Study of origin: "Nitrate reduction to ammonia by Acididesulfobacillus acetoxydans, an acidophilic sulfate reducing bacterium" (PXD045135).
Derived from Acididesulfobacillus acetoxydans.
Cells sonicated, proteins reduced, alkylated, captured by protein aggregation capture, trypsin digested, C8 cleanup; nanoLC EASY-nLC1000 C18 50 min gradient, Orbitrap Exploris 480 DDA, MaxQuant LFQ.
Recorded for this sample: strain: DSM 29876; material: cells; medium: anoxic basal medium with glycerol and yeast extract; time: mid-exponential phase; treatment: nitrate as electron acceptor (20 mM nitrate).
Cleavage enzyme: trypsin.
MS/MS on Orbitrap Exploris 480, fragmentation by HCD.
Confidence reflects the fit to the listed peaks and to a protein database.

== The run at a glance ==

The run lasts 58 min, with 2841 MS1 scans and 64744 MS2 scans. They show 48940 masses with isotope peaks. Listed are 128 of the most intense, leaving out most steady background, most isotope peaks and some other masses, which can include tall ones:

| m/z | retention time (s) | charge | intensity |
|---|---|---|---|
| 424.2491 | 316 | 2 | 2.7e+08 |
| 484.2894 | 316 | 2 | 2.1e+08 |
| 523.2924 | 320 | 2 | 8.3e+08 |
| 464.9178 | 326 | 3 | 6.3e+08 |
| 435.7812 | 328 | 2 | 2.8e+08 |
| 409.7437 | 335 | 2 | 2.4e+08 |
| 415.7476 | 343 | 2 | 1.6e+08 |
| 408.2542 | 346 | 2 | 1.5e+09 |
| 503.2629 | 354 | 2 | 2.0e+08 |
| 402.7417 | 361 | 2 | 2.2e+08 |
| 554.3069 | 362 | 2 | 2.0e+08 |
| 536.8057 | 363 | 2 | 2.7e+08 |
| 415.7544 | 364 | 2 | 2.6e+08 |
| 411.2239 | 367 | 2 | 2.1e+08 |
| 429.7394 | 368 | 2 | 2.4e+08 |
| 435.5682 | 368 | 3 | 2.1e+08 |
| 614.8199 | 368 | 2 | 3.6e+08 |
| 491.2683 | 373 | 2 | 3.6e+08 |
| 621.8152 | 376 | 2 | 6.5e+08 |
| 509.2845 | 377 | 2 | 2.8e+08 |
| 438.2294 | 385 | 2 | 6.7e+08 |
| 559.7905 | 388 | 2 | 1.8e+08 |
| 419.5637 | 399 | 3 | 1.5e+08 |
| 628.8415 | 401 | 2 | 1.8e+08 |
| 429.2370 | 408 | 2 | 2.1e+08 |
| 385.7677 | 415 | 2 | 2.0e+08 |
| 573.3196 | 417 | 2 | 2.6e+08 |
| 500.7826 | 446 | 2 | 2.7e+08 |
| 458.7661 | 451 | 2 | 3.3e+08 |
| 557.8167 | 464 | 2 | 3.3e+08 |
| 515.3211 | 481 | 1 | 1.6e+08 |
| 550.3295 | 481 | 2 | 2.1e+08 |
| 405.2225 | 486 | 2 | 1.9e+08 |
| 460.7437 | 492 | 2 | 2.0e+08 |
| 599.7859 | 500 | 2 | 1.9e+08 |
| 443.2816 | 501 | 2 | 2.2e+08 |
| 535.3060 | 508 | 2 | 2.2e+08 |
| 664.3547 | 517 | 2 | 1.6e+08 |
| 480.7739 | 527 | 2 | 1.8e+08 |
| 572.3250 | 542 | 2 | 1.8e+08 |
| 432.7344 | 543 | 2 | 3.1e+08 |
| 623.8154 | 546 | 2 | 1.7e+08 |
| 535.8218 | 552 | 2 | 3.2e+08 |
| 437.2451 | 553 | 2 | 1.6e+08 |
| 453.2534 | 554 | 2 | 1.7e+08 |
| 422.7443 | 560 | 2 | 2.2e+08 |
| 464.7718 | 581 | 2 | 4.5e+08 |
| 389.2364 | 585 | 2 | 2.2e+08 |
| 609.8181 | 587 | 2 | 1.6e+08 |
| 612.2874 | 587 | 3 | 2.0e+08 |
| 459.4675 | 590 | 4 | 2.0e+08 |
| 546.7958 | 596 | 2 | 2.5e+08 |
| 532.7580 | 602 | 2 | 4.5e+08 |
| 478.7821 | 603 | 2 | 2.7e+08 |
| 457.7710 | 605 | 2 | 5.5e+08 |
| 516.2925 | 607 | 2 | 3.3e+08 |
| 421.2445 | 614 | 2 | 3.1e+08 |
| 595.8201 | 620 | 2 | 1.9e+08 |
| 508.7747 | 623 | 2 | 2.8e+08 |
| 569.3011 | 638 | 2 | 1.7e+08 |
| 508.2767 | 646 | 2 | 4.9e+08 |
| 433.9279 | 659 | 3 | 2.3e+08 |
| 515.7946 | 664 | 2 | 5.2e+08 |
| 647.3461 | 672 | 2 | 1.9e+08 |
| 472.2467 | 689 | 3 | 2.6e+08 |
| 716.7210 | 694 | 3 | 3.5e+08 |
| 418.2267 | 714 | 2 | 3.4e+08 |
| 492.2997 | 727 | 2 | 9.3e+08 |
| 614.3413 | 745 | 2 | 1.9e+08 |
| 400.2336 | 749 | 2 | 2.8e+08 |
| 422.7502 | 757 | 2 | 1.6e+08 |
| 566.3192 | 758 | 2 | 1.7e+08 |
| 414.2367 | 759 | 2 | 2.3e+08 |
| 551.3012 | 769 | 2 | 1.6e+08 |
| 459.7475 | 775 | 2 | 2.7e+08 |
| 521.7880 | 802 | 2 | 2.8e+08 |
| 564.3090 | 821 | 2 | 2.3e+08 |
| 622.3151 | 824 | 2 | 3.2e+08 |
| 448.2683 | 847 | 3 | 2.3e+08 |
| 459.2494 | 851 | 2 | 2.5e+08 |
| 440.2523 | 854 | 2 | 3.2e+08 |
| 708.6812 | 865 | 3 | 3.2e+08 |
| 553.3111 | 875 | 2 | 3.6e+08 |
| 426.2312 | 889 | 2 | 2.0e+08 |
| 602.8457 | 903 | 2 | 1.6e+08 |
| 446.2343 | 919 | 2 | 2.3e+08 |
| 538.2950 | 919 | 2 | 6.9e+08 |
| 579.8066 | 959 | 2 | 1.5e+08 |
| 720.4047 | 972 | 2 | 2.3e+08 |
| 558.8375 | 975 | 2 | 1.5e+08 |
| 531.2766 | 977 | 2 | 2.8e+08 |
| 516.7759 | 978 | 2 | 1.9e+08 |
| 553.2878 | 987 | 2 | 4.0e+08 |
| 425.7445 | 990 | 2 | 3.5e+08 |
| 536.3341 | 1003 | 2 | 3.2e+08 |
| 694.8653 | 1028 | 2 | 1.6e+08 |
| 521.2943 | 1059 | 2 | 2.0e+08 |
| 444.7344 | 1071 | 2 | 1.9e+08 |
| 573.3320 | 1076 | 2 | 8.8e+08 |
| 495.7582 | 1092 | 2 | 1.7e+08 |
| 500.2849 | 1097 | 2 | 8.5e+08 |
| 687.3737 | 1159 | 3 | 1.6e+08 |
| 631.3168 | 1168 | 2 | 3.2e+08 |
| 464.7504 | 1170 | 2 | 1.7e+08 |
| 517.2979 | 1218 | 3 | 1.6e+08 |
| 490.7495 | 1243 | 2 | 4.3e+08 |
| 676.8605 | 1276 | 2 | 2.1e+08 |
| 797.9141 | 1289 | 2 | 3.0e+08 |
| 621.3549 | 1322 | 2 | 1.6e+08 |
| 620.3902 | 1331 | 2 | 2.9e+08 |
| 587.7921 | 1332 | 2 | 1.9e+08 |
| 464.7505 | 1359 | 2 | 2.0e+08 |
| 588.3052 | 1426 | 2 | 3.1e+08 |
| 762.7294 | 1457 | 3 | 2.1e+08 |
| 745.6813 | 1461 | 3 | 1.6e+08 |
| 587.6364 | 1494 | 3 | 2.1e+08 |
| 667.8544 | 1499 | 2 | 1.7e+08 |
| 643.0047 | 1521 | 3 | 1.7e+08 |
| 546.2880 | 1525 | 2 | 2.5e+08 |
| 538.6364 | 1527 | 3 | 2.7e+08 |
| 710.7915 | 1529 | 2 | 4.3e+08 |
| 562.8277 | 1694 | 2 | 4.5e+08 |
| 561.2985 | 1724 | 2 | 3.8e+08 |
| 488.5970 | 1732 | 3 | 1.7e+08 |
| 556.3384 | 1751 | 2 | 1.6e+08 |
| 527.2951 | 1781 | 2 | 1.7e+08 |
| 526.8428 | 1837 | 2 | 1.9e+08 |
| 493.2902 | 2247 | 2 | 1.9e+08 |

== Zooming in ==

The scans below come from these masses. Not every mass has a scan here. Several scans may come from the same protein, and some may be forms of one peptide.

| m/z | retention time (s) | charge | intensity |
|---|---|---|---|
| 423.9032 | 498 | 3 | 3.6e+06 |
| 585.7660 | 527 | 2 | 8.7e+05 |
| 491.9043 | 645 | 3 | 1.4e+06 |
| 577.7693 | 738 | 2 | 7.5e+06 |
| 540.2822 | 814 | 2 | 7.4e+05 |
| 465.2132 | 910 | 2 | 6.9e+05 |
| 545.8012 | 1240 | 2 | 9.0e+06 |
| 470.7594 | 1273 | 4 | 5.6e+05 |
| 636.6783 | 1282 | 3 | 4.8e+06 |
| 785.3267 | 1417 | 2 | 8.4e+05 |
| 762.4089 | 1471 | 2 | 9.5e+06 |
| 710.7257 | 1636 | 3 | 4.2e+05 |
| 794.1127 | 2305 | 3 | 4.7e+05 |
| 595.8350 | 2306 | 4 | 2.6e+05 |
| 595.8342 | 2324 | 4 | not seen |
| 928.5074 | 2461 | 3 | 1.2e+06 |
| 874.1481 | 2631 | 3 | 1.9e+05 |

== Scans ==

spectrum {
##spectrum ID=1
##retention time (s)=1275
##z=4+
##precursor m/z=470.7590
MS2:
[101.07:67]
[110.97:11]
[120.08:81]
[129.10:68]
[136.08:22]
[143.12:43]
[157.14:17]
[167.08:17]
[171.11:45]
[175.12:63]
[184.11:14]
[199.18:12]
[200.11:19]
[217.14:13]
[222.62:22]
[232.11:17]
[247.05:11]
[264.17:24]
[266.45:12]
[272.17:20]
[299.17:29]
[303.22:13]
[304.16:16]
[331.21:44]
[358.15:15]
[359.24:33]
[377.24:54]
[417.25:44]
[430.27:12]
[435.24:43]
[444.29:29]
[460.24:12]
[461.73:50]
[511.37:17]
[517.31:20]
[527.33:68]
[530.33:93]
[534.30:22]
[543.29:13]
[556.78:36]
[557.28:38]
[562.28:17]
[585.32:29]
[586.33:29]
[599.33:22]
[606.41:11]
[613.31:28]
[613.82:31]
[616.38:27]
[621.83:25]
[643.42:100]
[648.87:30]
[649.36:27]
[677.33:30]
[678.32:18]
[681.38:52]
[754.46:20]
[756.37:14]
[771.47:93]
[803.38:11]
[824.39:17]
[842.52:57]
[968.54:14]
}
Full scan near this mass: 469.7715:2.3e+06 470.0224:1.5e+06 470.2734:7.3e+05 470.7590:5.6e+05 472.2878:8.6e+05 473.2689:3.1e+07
Peptide: KSISYDDRFIQPAAIR
How sure: fairly confident
Runners-up: n/a
Source protein: ATPase involved in chromosome partitioning (DEACI_0310, A0A8S0W5B9)
Ions assigned: 120.08 = immonium F; 527.33 = y5; 101.07 = immonium Q; 175.12 = y1; 557.28 = b9++ 13C; 556.78 = b9++; 359.24 = y3; 613.82 = b10++ 13C; 677.33 = b6-NH3; 585.32 = y10-NH3++; 613.31 = b10++; 264.17 = y5++; 136.08 = immonium Y; 562.28 = b5-NH3; 430.27 = y4

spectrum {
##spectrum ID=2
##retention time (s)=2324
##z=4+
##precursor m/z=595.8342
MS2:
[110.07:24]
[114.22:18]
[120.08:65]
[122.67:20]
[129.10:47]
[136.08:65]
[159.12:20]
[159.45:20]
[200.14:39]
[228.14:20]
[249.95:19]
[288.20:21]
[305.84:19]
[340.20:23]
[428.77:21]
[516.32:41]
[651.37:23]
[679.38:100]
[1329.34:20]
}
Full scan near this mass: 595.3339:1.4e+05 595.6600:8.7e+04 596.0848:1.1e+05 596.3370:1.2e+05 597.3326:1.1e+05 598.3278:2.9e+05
Peptide: AKVPLLDRGYLFGDGVYEVLR
How sure: tentative
Runners-up: n/a
Source protein: D-alanine aminotransferase (DEACI_1381, A0A8S0VWN3), if the peptide is right
Ions assigned: 679.38 = y5; 120.08 = immonium F; 136.08 = immonium Y; 516.32 = y4; 200.14 = b2; 340.20 = y5++; 288.20 = y2

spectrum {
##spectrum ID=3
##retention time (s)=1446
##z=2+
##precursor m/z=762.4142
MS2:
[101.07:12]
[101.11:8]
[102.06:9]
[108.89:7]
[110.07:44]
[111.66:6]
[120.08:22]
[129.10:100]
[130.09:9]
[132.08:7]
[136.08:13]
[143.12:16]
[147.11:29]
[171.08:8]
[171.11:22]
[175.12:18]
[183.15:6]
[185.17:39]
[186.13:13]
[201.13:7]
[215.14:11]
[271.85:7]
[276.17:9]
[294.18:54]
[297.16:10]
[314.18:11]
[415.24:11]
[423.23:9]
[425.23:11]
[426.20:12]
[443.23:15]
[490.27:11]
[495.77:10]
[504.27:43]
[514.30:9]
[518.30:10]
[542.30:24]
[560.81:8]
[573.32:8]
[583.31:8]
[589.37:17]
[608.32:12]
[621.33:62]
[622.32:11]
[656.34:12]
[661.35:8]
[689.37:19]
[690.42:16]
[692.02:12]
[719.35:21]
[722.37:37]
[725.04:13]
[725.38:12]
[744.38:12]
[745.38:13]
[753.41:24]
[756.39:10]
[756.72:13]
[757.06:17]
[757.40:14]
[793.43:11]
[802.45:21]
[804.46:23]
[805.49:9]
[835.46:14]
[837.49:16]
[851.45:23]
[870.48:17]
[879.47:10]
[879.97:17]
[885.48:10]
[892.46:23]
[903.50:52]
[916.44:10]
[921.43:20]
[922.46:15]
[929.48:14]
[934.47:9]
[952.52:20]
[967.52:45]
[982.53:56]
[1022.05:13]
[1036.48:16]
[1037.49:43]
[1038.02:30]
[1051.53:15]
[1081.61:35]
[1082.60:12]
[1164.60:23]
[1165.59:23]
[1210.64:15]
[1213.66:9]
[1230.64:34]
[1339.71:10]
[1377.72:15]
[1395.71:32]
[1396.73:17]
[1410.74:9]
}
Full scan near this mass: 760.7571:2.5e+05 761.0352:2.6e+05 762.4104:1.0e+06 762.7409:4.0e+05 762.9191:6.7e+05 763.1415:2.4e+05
Peptide: KGQEVFLTPTEFK
How sure: confident
Runners-up: n/a
Source protein: Stage 0 sporulation protein A homolog (DEACI_0138, A0A8S0WDS8)
Ions assigned: 129.10 = y1-H2O; 621.33 = y5; 982.53 = y8; 294.18 = y2; 903.50 = b8; 722.37 = y6; 1081.61 = y9; 1230.64 = b11; 1395.71 = y12; 147.11 = y1; 542.30 = b5; 753.41 = prec-H2O++; 120.08 = immonium F; 802.45 = b7; 689.37 = b6; 1210.64 = y10; 443.23 = b4; 1377.72 = b12; 835.46 = y7; 186.13 = b2; 426.20 = b4-NH3; 101.07 = immonium Q; 314.18 = b3; 885.48 = b8-H2O; 297.16 = b3-NH3; 102.06 = immonium E; 514.30 = a5; 423.23 = y3; 130.09 = y1-NH3; 276.17 = y2-H2O; 101.11 = a1
Probable co-eluting peptide: GGQGKVEITHILEEGKGEFAGK, 3+, precursor 762.07. Ions: 656.34 = b7; 793.43 = y8; 870.48 = b9; 922.46 = y9; 1164.60 = y11

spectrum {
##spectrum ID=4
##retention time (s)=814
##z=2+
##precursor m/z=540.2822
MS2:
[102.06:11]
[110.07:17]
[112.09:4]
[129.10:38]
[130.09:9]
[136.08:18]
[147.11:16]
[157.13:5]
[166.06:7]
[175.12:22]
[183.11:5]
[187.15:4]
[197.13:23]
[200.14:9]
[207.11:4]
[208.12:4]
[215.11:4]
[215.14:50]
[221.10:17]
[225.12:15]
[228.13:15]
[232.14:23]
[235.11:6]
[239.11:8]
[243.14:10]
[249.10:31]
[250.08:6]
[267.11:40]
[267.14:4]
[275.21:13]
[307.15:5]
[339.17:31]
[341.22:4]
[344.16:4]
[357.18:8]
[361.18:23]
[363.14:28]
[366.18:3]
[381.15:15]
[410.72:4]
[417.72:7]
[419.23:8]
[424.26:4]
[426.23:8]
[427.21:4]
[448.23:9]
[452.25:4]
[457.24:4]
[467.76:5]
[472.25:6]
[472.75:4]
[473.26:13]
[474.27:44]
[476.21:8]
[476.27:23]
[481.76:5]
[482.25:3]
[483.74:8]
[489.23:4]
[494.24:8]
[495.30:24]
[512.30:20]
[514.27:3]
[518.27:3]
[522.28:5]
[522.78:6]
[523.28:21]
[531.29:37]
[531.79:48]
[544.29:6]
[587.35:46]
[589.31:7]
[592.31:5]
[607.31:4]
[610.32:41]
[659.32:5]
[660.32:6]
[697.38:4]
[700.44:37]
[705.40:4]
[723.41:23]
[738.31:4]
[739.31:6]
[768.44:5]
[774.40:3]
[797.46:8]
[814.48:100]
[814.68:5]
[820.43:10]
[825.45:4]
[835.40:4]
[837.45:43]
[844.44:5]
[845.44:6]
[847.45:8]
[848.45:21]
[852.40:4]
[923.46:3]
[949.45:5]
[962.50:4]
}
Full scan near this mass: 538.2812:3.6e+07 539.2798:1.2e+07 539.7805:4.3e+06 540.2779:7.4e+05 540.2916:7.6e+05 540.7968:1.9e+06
Peptide: LEPHELADR
How sure: tentative
Runners-up: n/a
Source protein: ATPase involved in chromosome partitioning (DEACI_0310, A0A8S0W5B9), if the peptide is right
Ions assigned: 215.14 = a2; 474.27 = y4; 361.18 = y3; 175.12 = y1; 110.07 = immonium H; 225.12 = b2-H2O; 102.06 = immonium E; 243.14 = b2; 483.74 = y8++; 949.45 = y8-NH3; 112.09 = immonium R-NH3; 457.24 = y4-NH3; 344.16 = y3-NH3
Probable co-eluting peptide: ELNLDGYKK, 2+, precursor 540.29. Ions: 147.11 = y1; 275.21 = y2; 357.18 = b3; 495.30 = y4; 610.32 = y5; 723.41 = y6; 837.45 = y7

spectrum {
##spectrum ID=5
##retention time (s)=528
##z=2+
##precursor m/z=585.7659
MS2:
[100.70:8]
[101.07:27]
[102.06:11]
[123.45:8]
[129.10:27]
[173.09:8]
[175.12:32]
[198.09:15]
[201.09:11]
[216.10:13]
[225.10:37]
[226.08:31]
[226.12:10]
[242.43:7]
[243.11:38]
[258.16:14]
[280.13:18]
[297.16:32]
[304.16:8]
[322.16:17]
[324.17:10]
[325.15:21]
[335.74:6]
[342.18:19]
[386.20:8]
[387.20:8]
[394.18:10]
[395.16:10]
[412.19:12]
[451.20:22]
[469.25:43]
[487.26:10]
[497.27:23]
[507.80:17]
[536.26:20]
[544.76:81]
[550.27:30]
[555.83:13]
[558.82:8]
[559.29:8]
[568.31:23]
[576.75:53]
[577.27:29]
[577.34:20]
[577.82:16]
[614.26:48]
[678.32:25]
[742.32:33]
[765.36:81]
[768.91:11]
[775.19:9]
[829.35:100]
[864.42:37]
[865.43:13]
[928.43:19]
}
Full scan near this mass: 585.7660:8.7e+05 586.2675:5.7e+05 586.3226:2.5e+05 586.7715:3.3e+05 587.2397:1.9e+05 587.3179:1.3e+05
Peptide: QNVSQYEM[Oxidation]R
How sure: confident
Runners-up: n/a
Source protein: ATPase involved in chromosome partitioning (DEACI_0310, A0A8S0W5B9)
Ions assigned: 829.35 = y6; 765.36 = y6-CH4SO; 576.75 = prec-H2O++; 614.26 = y4; 243.11 = b2; 225.10 = b2-H2O; 742.32 = y5; 175.12 = y1; 226.08 = b2-NH3; 101.07 = a1; 678.32 = y5-CH4SO; 451.20 = y3; 325.15 = b3-NH3; 928.43 = y7; 342.18 = b3; 322.16 = y2; 198.09 = int. SQ-H2O; 258.16 = y2-CH4SO; 216.10 = int. SQ; 412.19 = b4-NH3; 102.06 = immonium E; 324.17 = b3-H2O; 387.20 = y3-CH4SO

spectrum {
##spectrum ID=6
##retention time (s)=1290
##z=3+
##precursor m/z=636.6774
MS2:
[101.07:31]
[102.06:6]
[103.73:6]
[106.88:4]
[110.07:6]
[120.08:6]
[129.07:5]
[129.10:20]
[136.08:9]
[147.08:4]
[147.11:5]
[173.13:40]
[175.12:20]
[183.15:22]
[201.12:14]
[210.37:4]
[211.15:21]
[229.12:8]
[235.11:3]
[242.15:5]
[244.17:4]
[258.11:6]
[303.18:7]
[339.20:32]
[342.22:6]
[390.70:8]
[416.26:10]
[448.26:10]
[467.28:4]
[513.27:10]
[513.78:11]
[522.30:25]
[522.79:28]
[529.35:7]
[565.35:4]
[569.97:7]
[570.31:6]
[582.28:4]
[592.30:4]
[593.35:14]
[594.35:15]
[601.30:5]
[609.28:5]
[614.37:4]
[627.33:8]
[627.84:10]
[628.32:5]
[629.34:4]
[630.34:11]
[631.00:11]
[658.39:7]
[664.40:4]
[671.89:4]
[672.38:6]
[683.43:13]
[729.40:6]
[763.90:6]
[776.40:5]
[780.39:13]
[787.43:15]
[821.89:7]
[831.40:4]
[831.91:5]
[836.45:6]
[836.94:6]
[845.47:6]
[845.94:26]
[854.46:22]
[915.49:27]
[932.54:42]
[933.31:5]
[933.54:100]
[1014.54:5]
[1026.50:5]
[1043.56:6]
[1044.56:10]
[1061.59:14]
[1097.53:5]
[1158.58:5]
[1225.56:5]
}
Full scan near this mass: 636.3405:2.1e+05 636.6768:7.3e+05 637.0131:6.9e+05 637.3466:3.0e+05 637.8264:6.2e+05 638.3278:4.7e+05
Peptide: SISYDDRFIQPAAIRR
How sure: fairly confident
Runners-up: n/a
Source protein: ATPase involved in chromosome partitioning (DEACI_0310, A0A8S0W5B9)
Ions assigned: 173.13 = a2; 339.20 = int. IQP; 101.07 = immonium Q; 845.94 = y14-NH3++; 175.12 = y1; 201.12 = b2; 780.39 = b14-H2O++; 683.43 = y6; 631.00 = prec-NH3+++; 136.08 = immonium Y; 569.97 = y14+++; 120.08 = immonium F; 342.22 = y6++; 729.40 = y12++; 1097.53 = b9; 671.89 = y11++; 614.37 = y10++

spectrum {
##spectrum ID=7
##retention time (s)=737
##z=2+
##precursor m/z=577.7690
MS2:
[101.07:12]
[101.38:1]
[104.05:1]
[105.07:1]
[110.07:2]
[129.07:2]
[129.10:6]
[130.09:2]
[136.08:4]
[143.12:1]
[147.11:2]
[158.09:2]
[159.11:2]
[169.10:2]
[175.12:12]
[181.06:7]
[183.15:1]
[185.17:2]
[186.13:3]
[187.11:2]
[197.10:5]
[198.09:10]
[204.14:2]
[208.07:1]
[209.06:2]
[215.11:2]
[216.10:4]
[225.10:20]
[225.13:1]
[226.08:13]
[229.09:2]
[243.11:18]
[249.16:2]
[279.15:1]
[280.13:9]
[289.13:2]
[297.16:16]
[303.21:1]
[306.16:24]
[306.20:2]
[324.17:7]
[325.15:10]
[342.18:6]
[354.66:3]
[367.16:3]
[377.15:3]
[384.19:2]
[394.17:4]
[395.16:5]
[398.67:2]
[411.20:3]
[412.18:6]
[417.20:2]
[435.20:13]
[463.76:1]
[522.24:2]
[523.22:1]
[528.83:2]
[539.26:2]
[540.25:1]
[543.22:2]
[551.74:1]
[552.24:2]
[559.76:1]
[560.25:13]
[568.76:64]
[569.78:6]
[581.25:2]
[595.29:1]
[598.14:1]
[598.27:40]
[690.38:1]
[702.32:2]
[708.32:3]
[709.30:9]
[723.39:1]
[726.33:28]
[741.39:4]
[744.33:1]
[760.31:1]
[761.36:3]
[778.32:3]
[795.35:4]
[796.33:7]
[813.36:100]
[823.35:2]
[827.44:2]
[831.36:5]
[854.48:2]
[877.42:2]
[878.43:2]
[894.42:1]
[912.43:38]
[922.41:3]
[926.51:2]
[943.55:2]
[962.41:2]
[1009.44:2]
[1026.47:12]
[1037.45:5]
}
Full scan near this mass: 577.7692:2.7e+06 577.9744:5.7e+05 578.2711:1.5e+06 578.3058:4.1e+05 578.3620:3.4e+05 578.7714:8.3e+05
Compared with scan 5, this peptide measures about 15.99 Da lighter. The peaks in common include scan 5's b2, b3 and y1. Shifted by that mass: scan 5's y2 to 306.16, y3 to 435.20, y4 to 598.27, y5 to 726.33, y6 to 813.36.
Peptide: QNVSQYEMR
How sure: confident
Runners-up: n/a
Source protein: ATPase involved in chromosome partitioning (DEACI_0310, A0A8S0W5B9)
Ions assigned: 813.36 = y6; 568.76 = prec-H2O++; 598.27 = y4; 912.43 = y7; 726.33 = y5; 306.16 = y2; 225.10 = b2-H2O; 243.11 = b2; 226.08 = b2-NH3; 435.20 = y3; 175.12 = y1; 101.07 = a1; 1026.47 = y8; 325.15 = b3-NH3; 198.09 = int. SQ-H2O; 709.30 = y5-NH3; 324.17 = b3-H2O; 796.33 = y6-NH3; 412.18 = b4-NH3; 342.18 = b3; 831.36 = b7-H2O; 216.10 = int. SQ; 136.08 = immonium Y; 795.35 = y6-H2O; 708.32 = y5-H2O; 354.66 = y5-H2O++; 411.20 = b4-H2O; 289.13 = y2-NH3; 702.32 = b6-H2O; 1009.44 = y8-NH3; 187.11 = int. VS; 398.67 = y6-NH3++; 581.25 = y4-NH3; 539.26 = b5-H2O; 158.09 = y1-NH3; 962.41 = b8-H2O; 417.20 = y3-H2O; 159.11 = int. VS-CO; 169.10 = int. VS-H2O; 215.11 = a2; 894.42 = y7-H2O; 104.05 = immonium M

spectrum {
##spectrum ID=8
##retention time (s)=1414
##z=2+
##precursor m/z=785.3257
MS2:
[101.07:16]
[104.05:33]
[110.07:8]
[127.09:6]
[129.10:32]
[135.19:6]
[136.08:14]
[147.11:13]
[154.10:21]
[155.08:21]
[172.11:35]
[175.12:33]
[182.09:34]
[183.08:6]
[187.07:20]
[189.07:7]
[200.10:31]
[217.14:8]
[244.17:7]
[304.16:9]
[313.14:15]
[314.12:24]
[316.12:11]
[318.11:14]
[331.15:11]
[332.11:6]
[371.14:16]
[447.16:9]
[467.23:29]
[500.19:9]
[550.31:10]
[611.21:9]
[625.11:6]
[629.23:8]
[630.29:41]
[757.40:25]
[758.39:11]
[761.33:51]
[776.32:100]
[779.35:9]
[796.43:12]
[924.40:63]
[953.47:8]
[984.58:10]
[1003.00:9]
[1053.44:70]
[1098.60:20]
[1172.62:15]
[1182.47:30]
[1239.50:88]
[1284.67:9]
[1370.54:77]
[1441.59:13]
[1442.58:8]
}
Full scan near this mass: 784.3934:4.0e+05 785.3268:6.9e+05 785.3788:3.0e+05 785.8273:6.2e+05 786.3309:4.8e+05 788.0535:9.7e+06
Peptide: QAMGEEYMYYER
How sure: confident
Runners-up: n/a
Source protein: Stage 0 sporulation protein A homolog (DEACI_0138, A0A8S0WDS8)
Ions assigned: 776.32 = prec-H2O++; 1239.50 = y9; 1370.54 = y10; 1053.44 = y7; 924.40 = y6; 761.33 = y5; 630.29 = y4; 172.11 = a2; 182.09 = b2-H2O; 175.12 = y1; 104.05 = immonium M; 200.10 = b2; 467.23 = y3; 314.12 = b3-NH3; 187.07 = int. GE; 101.07 = a1; 371.14 = b4-NH3; 313.14 = b3-H2O; 318.11 = int. MGE; 136.08 = immonium Y; 1441.59 = y11; 316.12 = int. GEE; 331.15 = b3; 447.16 = int. MGEE; 500.19 = b5-NH3; 304.16 = y2; 629.23 = b6-NH3; 189.07 = int. MG; 183.08 = b2-NH3

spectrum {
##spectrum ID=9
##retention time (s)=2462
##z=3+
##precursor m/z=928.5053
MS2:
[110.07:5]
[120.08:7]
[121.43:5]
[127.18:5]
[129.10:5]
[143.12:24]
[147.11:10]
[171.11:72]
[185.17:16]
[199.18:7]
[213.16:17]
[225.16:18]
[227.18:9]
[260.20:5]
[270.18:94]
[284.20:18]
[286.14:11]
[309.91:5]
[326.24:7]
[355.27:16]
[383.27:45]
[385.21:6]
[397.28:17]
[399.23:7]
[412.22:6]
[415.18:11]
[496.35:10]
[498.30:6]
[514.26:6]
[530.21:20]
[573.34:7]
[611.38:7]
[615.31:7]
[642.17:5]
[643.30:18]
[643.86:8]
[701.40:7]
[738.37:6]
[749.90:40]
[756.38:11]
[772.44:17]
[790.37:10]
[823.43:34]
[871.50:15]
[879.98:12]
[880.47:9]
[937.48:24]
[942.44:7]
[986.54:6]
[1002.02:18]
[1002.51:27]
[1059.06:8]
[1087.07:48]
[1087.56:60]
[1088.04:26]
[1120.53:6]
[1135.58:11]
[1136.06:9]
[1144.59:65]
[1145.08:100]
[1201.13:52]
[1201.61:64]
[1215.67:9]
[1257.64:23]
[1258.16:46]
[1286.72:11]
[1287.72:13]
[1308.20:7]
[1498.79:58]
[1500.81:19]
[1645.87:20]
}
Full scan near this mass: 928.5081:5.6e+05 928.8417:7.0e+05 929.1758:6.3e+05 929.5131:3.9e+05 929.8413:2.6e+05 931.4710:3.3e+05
Peptide: VAVLIDGLEDIFPDAKTDVAQQNALK
How sure: confident
Runners-up: n/a
Source protein: ATPase involved in chromosome partitioning (DEACI_0310, A0A8S0W5B9)
Ions assigned: 1145.08 = y21++ 13C; 270.18 = b3; 171.11 = b2; 1144.59 = y21++; 1087.56 = y10; 1498.79 = y14; 1201.13 = y22++; 1087.07 = y20++; 383.27 = b4; 749.90 = y14++; 823.43 = y15++; 1002.51 = y18++ 13C; 143.12 = a2; 937.48 = y17++; 1257.64 = y23++; 1645.87 = y15; 284.20 = int. AVL; 1002.02 = y18++; 397.28 = int. AVLI; 213.16 = int. VL; 772.44 = y7; 355.27 = a4; 185.17 = int. VL-CO; 871.50 = y8; 1287.72 = y12 13C; 879.98 = y16++; 415.18 = int. DGLE; 1135.58 = y21-H2O++; 286.14 = int. IDG; 1286.72 = y12; 496.35 = b5; 147.11 = y1; 227.18 = int. LI; 1136.06 = y21-NH3++; 1215.67 = y11; 643.86 = y12++; 573.34 = y5; 120.08 = immonium F; 326.24 = int. VLI; 399.23 = int. LIDG; 701.40 = y6; 199.18 = int. LI-CO; 611.38 = b6; 986.54 = y9; 412.22 = int. PDAK; 260.20 = y2; 129.10 = y1-H2O

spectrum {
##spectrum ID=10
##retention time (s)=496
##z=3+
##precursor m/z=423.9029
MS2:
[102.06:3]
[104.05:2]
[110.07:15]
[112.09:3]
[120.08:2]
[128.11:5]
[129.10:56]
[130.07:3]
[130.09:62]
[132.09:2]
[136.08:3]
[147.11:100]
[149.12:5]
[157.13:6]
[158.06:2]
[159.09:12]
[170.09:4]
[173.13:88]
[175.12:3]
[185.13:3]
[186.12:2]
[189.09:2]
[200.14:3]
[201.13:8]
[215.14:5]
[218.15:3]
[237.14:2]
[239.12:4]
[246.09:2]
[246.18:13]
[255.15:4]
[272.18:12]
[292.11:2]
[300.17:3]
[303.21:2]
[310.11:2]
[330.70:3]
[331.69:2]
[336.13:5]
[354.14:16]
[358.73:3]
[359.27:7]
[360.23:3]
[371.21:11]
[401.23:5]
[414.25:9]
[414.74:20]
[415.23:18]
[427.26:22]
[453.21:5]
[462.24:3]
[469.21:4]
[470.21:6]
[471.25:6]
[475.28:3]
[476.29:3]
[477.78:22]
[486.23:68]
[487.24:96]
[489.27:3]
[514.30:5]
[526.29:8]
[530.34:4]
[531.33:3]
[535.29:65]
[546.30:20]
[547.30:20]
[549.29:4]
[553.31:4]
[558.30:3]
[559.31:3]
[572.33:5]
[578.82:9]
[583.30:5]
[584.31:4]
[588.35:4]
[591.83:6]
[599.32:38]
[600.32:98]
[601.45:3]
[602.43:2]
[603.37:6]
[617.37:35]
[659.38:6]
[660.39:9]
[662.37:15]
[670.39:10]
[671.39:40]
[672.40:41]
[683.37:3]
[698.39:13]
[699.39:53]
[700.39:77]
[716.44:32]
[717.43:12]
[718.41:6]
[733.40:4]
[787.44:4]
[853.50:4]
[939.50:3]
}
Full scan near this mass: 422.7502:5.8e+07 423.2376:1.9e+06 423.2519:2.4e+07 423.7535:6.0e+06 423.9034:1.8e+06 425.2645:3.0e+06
Peptide: SIDTHVSNLRK
How sure: confident
Runners-up: n/a
Source protein: Stage 0 sporulation protein A homolog (DEACI_0138, A0A8S0WDS8)
Ions assigned: 147.11 = y1; 173.13 = a2; 535.29 = y9++; 130.09 = y1-NH3; 129.10 = y1-H2O; 617.37 = y5; 716.44 = y6; 427.26 = y7++; 477.78 = y8++; 354.14 = int. DTH; 110.07 = immonium H; 526.29 = y9-H2O++; 201.13 = b2; 591.83 = y10++; 336.13 = int. DTH-H2O; 453.21 = int. DTHV; 853.50 = y7; 530.34 = y4; 358.73 = y6++; 112.09 = immonium R-NH3; 303.21 = y2

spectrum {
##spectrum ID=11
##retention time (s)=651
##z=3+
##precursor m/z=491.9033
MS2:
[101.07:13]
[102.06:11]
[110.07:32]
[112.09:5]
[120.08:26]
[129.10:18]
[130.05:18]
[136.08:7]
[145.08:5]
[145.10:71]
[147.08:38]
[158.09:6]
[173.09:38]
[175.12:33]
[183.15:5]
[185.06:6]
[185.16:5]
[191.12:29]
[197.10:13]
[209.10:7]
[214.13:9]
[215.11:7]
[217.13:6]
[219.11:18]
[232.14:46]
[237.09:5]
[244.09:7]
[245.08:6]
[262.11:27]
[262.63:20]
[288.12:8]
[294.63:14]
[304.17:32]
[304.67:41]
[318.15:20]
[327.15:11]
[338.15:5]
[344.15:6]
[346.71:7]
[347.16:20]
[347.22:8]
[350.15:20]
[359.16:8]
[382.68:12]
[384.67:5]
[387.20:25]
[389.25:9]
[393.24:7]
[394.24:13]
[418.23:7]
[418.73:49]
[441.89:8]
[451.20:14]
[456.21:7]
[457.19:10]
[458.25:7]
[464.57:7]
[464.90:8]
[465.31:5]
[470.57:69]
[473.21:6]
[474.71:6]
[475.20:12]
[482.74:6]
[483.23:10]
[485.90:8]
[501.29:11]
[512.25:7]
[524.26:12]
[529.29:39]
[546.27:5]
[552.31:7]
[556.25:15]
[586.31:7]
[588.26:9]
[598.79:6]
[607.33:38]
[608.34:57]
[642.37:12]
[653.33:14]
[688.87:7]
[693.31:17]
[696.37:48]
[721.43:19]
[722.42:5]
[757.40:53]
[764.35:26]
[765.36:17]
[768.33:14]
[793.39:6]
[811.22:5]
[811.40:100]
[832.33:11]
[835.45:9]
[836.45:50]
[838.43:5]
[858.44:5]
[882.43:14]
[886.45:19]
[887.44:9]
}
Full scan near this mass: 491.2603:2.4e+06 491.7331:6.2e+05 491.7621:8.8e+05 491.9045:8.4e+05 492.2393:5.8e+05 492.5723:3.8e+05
Peptide: GRPFALDEHM[Oxidation]ER
How sure: confident
Runners-up: n/a
Source protein: D-alanine aminotransferase (DEACI_1381, A0A8S0VWN3)
Ions assigned: 470.57 = prec-CH4SO+++; 757.40 = b7; 529.29 = b5; 175.12 = y1; 110.07 = immonium H; 120.08 = immonium F; 387.20 = y3-CH4SO; 262.63 = y4-CH4SO++; 350.15 = y5-H2O++; 886.45 = b8; 451.20 = y3; 294.63 = y4++; 768.33 = y6-CH4SO; 197.10 = b2-NH3; 642.37 = b6; 524.26 = y4-CH4SO; 832.33 = y6; 102.06 = immonium E; 501.29 = a5; 327.15 = y5-CH4SO++; 214.13 = b2; 588.26 = y4; 485.90 = prec-H2O+++; 359.16 = y5++; 512.25 = b9++; 458.25 = b4; 158.09 = y1-NH3; 473.21 = y7++; 112.09 = immonium R-NH3
Probable co-eluting peptide: TADSGYLTR, 2+, precursor 492.25. Ions: 173.09 = b2; 288.12 = b3; 552.31 = y4; 696.37 = y6; 811.40 = y7

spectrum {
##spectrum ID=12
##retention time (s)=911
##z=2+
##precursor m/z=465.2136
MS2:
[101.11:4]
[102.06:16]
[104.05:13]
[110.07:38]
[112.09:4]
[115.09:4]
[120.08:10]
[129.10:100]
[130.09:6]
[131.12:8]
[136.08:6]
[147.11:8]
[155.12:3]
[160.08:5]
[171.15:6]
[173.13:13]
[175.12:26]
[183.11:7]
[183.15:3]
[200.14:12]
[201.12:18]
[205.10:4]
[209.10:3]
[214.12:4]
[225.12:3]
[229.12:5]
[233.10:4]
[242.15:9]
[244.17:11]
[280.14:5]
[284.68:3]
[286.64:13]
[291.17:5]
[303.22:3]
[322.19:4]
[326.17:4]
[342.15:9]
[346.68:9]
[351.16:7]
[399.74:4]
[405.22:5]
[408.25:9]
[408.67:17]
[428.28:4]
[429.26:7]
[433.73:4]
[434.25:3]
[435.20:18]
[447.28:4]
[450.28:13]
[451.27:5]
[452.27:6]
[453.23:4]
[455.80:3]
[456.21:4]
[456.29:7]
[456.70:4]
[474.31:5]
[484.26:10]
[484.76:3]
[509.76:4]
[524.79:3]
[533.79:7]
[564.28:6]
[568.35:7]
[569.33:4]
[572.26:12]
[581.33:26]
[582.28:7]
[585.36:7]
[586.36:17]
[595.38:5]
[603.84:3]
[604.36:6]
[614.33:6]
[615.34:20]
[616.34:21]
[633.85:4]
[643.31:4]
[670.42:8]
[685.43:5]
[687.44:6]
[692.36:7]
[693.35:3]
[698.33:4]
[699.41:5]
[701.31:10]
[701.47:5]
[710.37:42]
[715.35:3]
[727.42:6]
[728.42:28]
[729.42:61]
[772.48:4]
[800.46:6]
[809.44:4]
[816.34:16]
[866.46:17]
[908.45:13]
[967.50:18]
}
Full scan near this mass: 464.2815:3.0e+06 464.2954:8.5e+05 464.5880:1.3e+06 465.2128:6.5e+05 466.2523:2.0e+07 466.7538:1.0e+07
Peptide: LDEHMER
How sure: fairly confident
Runners-up: n/a
Source protein: D-alanine aminotransferase (DEACI_1381, A0A8S0VWN3)
Ions assigned: 110.07 = immonium H; 175.12 = y1; 435.20 = y3; 201.12 = a2; 408.67 = y6++; 816.34 = y6; 102.06 = immonium E; 104.05 = immonium M; 286.64 = y4++; 572.26 = y4; 701.31 = y5; 342.15 = y5-H2O++; 351.16 = y5++; 229.12 = b2; 456.21 = prec-H2O++; 112.09 = immonium R-NH3; 456.70 = prec-NH3++

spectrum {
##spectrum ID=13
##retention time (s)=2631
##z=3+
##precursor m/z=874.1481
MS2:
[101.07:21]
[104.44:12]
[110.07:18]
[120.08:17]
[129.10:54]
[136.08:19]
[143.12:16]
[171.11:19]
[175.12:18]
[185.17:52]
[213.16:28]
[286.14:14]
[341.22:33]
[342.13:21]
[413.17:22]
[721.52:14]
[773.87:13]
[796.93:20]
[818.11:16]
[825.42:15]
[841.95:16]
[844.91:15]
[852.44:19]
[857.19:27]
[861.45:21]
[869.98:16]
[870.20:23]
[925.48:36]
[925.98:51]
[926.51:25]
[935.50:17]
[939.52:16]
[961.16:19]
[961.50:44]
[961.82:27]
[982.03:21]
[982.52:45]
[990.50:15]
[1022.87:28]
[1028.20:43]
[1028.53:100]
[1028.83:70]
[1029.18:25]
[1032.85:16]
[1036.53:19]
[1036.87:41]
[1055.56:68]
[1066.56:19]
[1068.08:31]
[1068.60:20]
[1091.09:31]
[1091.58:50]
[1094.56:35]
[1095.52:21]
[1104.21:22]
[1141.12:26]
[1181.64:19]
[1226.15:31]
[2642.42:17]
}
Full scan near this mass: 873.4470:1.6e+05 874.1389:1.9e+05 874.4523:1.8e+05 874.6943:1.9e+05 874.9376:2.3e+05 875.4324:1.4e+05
Peptide: VLQVAFLEESGVPTESVFRPLFR
How sure: fairly confident
Runners-up: n/a
Source protein: ATPase involved in chromosome partitioning (DEACI_0310, A0A8S0W5B9)
Ions assigned: 1055.56 = y18++; 185.17 = a2; 925.98 = y16++ 13C; 1091.58 = y19++ 13C; 982.52 = y17++ 13C; 925.48 = y16++; 341.22 = b3; 1091.09 = y19++; 213.16 = b2; 1141.12 = b21-H2O++; 982.03 = y17++; 101.07 = immonium Q; 852.44 = y15-NH3++; 1036.53 = b19-NH3++; 175.12 = y1; 120.08 = immonium F

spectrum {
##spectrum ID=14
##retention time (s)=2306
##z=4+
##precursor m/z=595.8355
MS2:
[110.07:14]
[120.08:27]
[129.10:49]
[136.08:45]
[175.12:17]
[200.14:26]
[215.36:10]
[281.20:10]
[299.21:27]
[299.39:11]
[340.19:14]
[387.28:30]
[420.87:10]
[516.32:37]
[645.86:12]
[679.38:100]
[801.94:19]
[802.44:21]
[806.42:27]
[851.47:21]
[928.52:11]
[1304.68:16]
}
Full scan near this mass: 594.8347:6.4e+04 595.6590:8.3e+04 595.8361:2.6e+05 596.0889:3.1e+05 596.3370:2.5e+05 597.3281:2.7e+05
Peptide: AKVPLLDRGYLFGDGVYEVLR
How sure: fairly confident
Runners-up: n/a
Source protein: D-alanine aminotransferase (DEACI_1381, A0A8S0VWN3)
Ions assigned: 679.38 = y5; 136.08 = immonium Y; 516.32 = y4; 387.28 = y3; 299.21 = b3; 120.08 = immonium F; 200.14 = b2; 851.47 = b16++; 801.94 = b15++; 175.12 = y1; 340.19 = y5++; 281.20 = b3-H2O

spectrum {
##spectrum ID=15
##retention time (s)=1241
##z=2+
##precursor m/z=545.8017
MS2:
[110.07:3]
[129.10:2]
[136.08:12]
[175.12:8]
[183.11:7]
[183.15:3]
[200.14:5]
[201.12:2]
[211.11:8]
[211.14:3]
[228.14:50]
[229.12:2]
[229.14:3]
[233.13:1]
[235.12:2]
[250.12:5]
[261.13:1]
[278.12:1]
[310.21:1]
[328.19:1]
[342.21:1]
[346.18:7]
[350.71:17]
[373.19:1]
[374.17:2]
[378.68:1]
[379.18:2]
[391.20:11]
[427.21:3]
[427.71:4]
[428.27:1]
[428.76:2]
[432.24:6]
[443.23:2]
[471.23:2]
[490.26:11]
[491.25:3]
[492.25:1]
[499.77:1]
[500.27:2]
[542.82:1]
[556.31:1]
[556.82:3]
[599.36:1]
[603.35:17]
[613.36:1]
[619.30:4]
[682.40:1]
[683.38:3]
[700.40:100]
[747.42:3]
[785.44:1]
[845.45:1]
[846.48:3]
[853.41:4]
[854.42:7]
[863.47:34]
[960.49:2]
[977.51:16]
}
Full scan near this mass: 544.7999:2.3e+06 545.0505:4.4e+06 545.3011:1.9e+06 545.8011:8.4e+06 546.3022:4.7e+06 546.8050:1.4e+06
Peptide: INYPLVSER
How sure: confident
Runners-up: n/a
Source protein: D-alanine aminotransferase (DEACI_1381, A0A8S0VWN3)
Ions assigned: 700.40 = b6; 228.14 = b2; 863.47 = y7; 603.35 = y5; 350.71 = y6++; 977.51 = y8; 136.08 = immonium Y; 391.20 = b3; 490.26 = y4; 175.12 = y1; 211.11 = b2-NH3; 432.24 = y7++; 200.14 = a2; 250.12 = int. NY-CO; 183.15 = int. PL-CO; 211.14 = int. PL; 683.38 = b6-NH3; 960.49 = y8-NH3; 471.23 = b4-NH3; 278.12 = int. NY; 310.21 = int. PLV; 233.13 = int. YP-CO; 682.40 = b6-H2O; 261.13 = int. YP; 845.45 = y7-H2O; 373.19 = b3-H2O

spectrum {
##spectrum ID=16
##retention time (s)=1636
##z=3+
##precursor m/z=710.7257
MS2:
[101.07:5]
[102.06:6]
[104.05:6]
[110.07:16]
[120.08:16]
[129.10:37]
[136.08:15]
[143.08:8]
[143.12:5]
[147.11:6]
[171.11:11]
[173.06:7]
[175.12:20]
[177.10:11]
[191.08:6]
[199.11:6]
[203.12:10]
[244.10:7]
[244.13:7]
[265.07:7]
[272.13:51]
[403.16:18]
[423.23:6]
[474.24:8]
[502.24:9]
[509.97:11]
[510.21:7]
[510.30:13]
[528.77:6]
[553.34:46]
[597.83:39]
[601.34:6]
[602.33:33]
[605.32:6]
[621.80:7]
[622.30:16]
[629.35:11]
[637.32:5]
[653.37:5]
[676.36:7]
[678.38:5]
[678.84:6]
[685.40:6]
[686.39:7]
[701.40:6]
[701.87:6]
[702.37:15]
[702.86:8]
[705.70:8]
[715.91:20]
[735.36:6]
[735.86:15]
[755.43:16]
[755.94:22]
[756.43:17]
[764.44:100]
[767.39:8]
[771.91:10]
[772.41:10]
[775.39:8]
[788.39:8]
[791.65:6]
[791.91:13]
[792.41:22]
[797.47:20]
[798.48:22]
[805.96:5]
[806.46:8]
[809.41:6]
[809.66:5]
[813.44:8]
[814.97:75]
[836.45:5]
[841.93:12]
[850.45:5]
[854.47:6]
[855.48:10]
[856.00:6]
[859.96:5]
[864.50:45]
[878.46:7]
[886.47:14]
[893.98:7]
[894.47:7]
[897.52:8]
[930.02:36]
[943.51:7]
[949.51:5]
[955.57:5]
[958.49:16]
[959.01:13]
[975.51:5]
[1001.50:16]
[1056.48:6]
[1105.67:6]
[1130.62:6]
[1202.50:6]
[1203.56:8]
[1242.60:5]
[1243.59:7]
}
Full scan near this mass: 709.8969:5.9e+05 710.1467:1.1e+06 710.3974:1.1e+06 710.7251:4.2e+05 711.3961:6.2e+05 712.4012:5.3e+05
Peptide: DGVMVTPPLDGHILPGVTRR
How sure: fairly confident
Runners-up: n/a
Source protein: D-alanine aminotransferase (DEACI_1381, A0A8S0VWN3)
Ions assigned: 764.44 = y14++; 814.97 = y15++; 272.13 = b3; 553.34 = y10++; 864.50 = y16++; 930.02 = y17++; 602.33 = y11-NH3++; 755.94 = y14-NH3++; 715.91 = y13++; 175.12 = y1; 403.16 = b4; 110.07 = immonium H; 171.11 = int. TP-CO; 772.41 = b15++ 13C; 771.91 = b15++; 502.24 = b5; 474.24 = a5; 806.46 = y15-NH3++; 244.13 = a3; 173.06 = b2; 199.11 = int. TP; 1105.67 = y10; 423.23 = int. PPLD; 104.05 = immonium M; 856.00 = y16-NH3++; 805.96 = y15-H2O++

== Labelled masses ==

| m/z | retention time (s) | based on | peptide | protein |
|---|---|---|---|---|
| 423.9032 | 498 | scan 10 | SIDTHVSNLRK | Stage 0 sporulation protein A homolog (A0A8S0WDS8) |
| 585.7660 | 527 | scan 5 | QNVSQYEM[Oxidation]R | ATPase involved in chromosome partitioning (A0A8S0W5B9) |
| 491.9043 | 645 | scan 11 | GRPFALDEHM[Oxidation]ER | D-alanine aminotransferase (A0A8S0VWN3) |
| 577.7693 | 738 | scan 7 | QNVSQYEMR | ATPase involved in chromosome partitioning (A0A8S0W5B9) |
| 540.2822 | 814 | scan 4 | LEPHELADR (only a guess) | ATPase involved in chromosome partitioning (A0A8S0W5B9), if the peptide is right |
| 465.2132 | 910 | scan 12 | LDEHMER | D-alanine aminotransferase (A0A8S0VWN3) |
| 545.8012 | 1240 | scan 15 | INYPLVSER | D-alanine aminotransferase (A0A8S0VWN3) |
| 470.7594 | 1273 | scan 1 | KSISYDDRFIQPAAIR | ATPase involved in chromosome partitioning (A0A8S0W5B9) |
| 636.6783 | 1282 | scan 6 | SISYDDRFIQPAAIRR | ATPase involved in chromosome partitioning (A0A8S0W5B9) |
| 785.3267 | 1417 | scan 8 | QAMGEEYMYYER | Stage 0 sporulation protein A homolog (A0A8S0WDS8) |
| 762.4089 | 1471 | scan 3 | KGQEVFLTPTEFK | Stage 0 sporulation protein A homolog (A0A8S0WDS8) |
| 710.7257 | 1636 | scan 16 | DGVMVTPPLDGHILPGVTRR | D-alanine aminotransferase (A0A8S0VWN3) |
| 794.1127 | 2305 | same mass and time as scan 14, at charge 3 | AKVPLLDRGYLFGDGVYEVLR | D-alanine aminotransferase (A0A8S0VWN3) |
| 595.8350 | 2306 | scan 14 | AKVPLLDRGYLFGDGVYEVLR | D-alanine aminotransferase (A0A8S0VWN3) |
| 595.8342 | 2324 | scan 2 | AKVPLLDRGYLFGDGVYEVLR (uncertain) | D-alanine aminotransferase (A0A8S0VWN3), if the peptide is right |
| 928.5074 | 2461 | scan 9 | VAVLIDGLEDIFPDAKTDVAQQNALK | ATPase involved in chromosome partitioning (A0A8S0W5B9) |
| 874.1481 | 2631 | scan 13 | VLQVAFLEESGVPTESVFRPLFR | ATPase involved in chromosome partitioning (A0A8S0W5B9) |

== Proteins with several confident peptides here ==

- Scans 1, 5, 6, 7, 9 and 13: 5 peptides of ATPase involved in chromosome partitioning (DEACI_0310, A0A8S0W5B9). These scans cover residues 82-104, 617-642, 676-684 and 783-799 of its 896 residues. Scan 4 may belong here too.
- Scans 3, 8 and 10: 3 peptides of Stage 0 sporulation protein A homolog (DEACI_0138, A0A8S0WDS8). These scans cover residues 148-160 and 181-203 of its 229 residues.
- Scans 11, 12, 14, 15 and 16: 5 peptides of D-alanine aminotransferase (DEACI_1381, A0A8S0VWN3). These scans cover residues 17-37, 41-52, 62-70 and 191-210 of its 283 residues. Scan 2 may belong here too.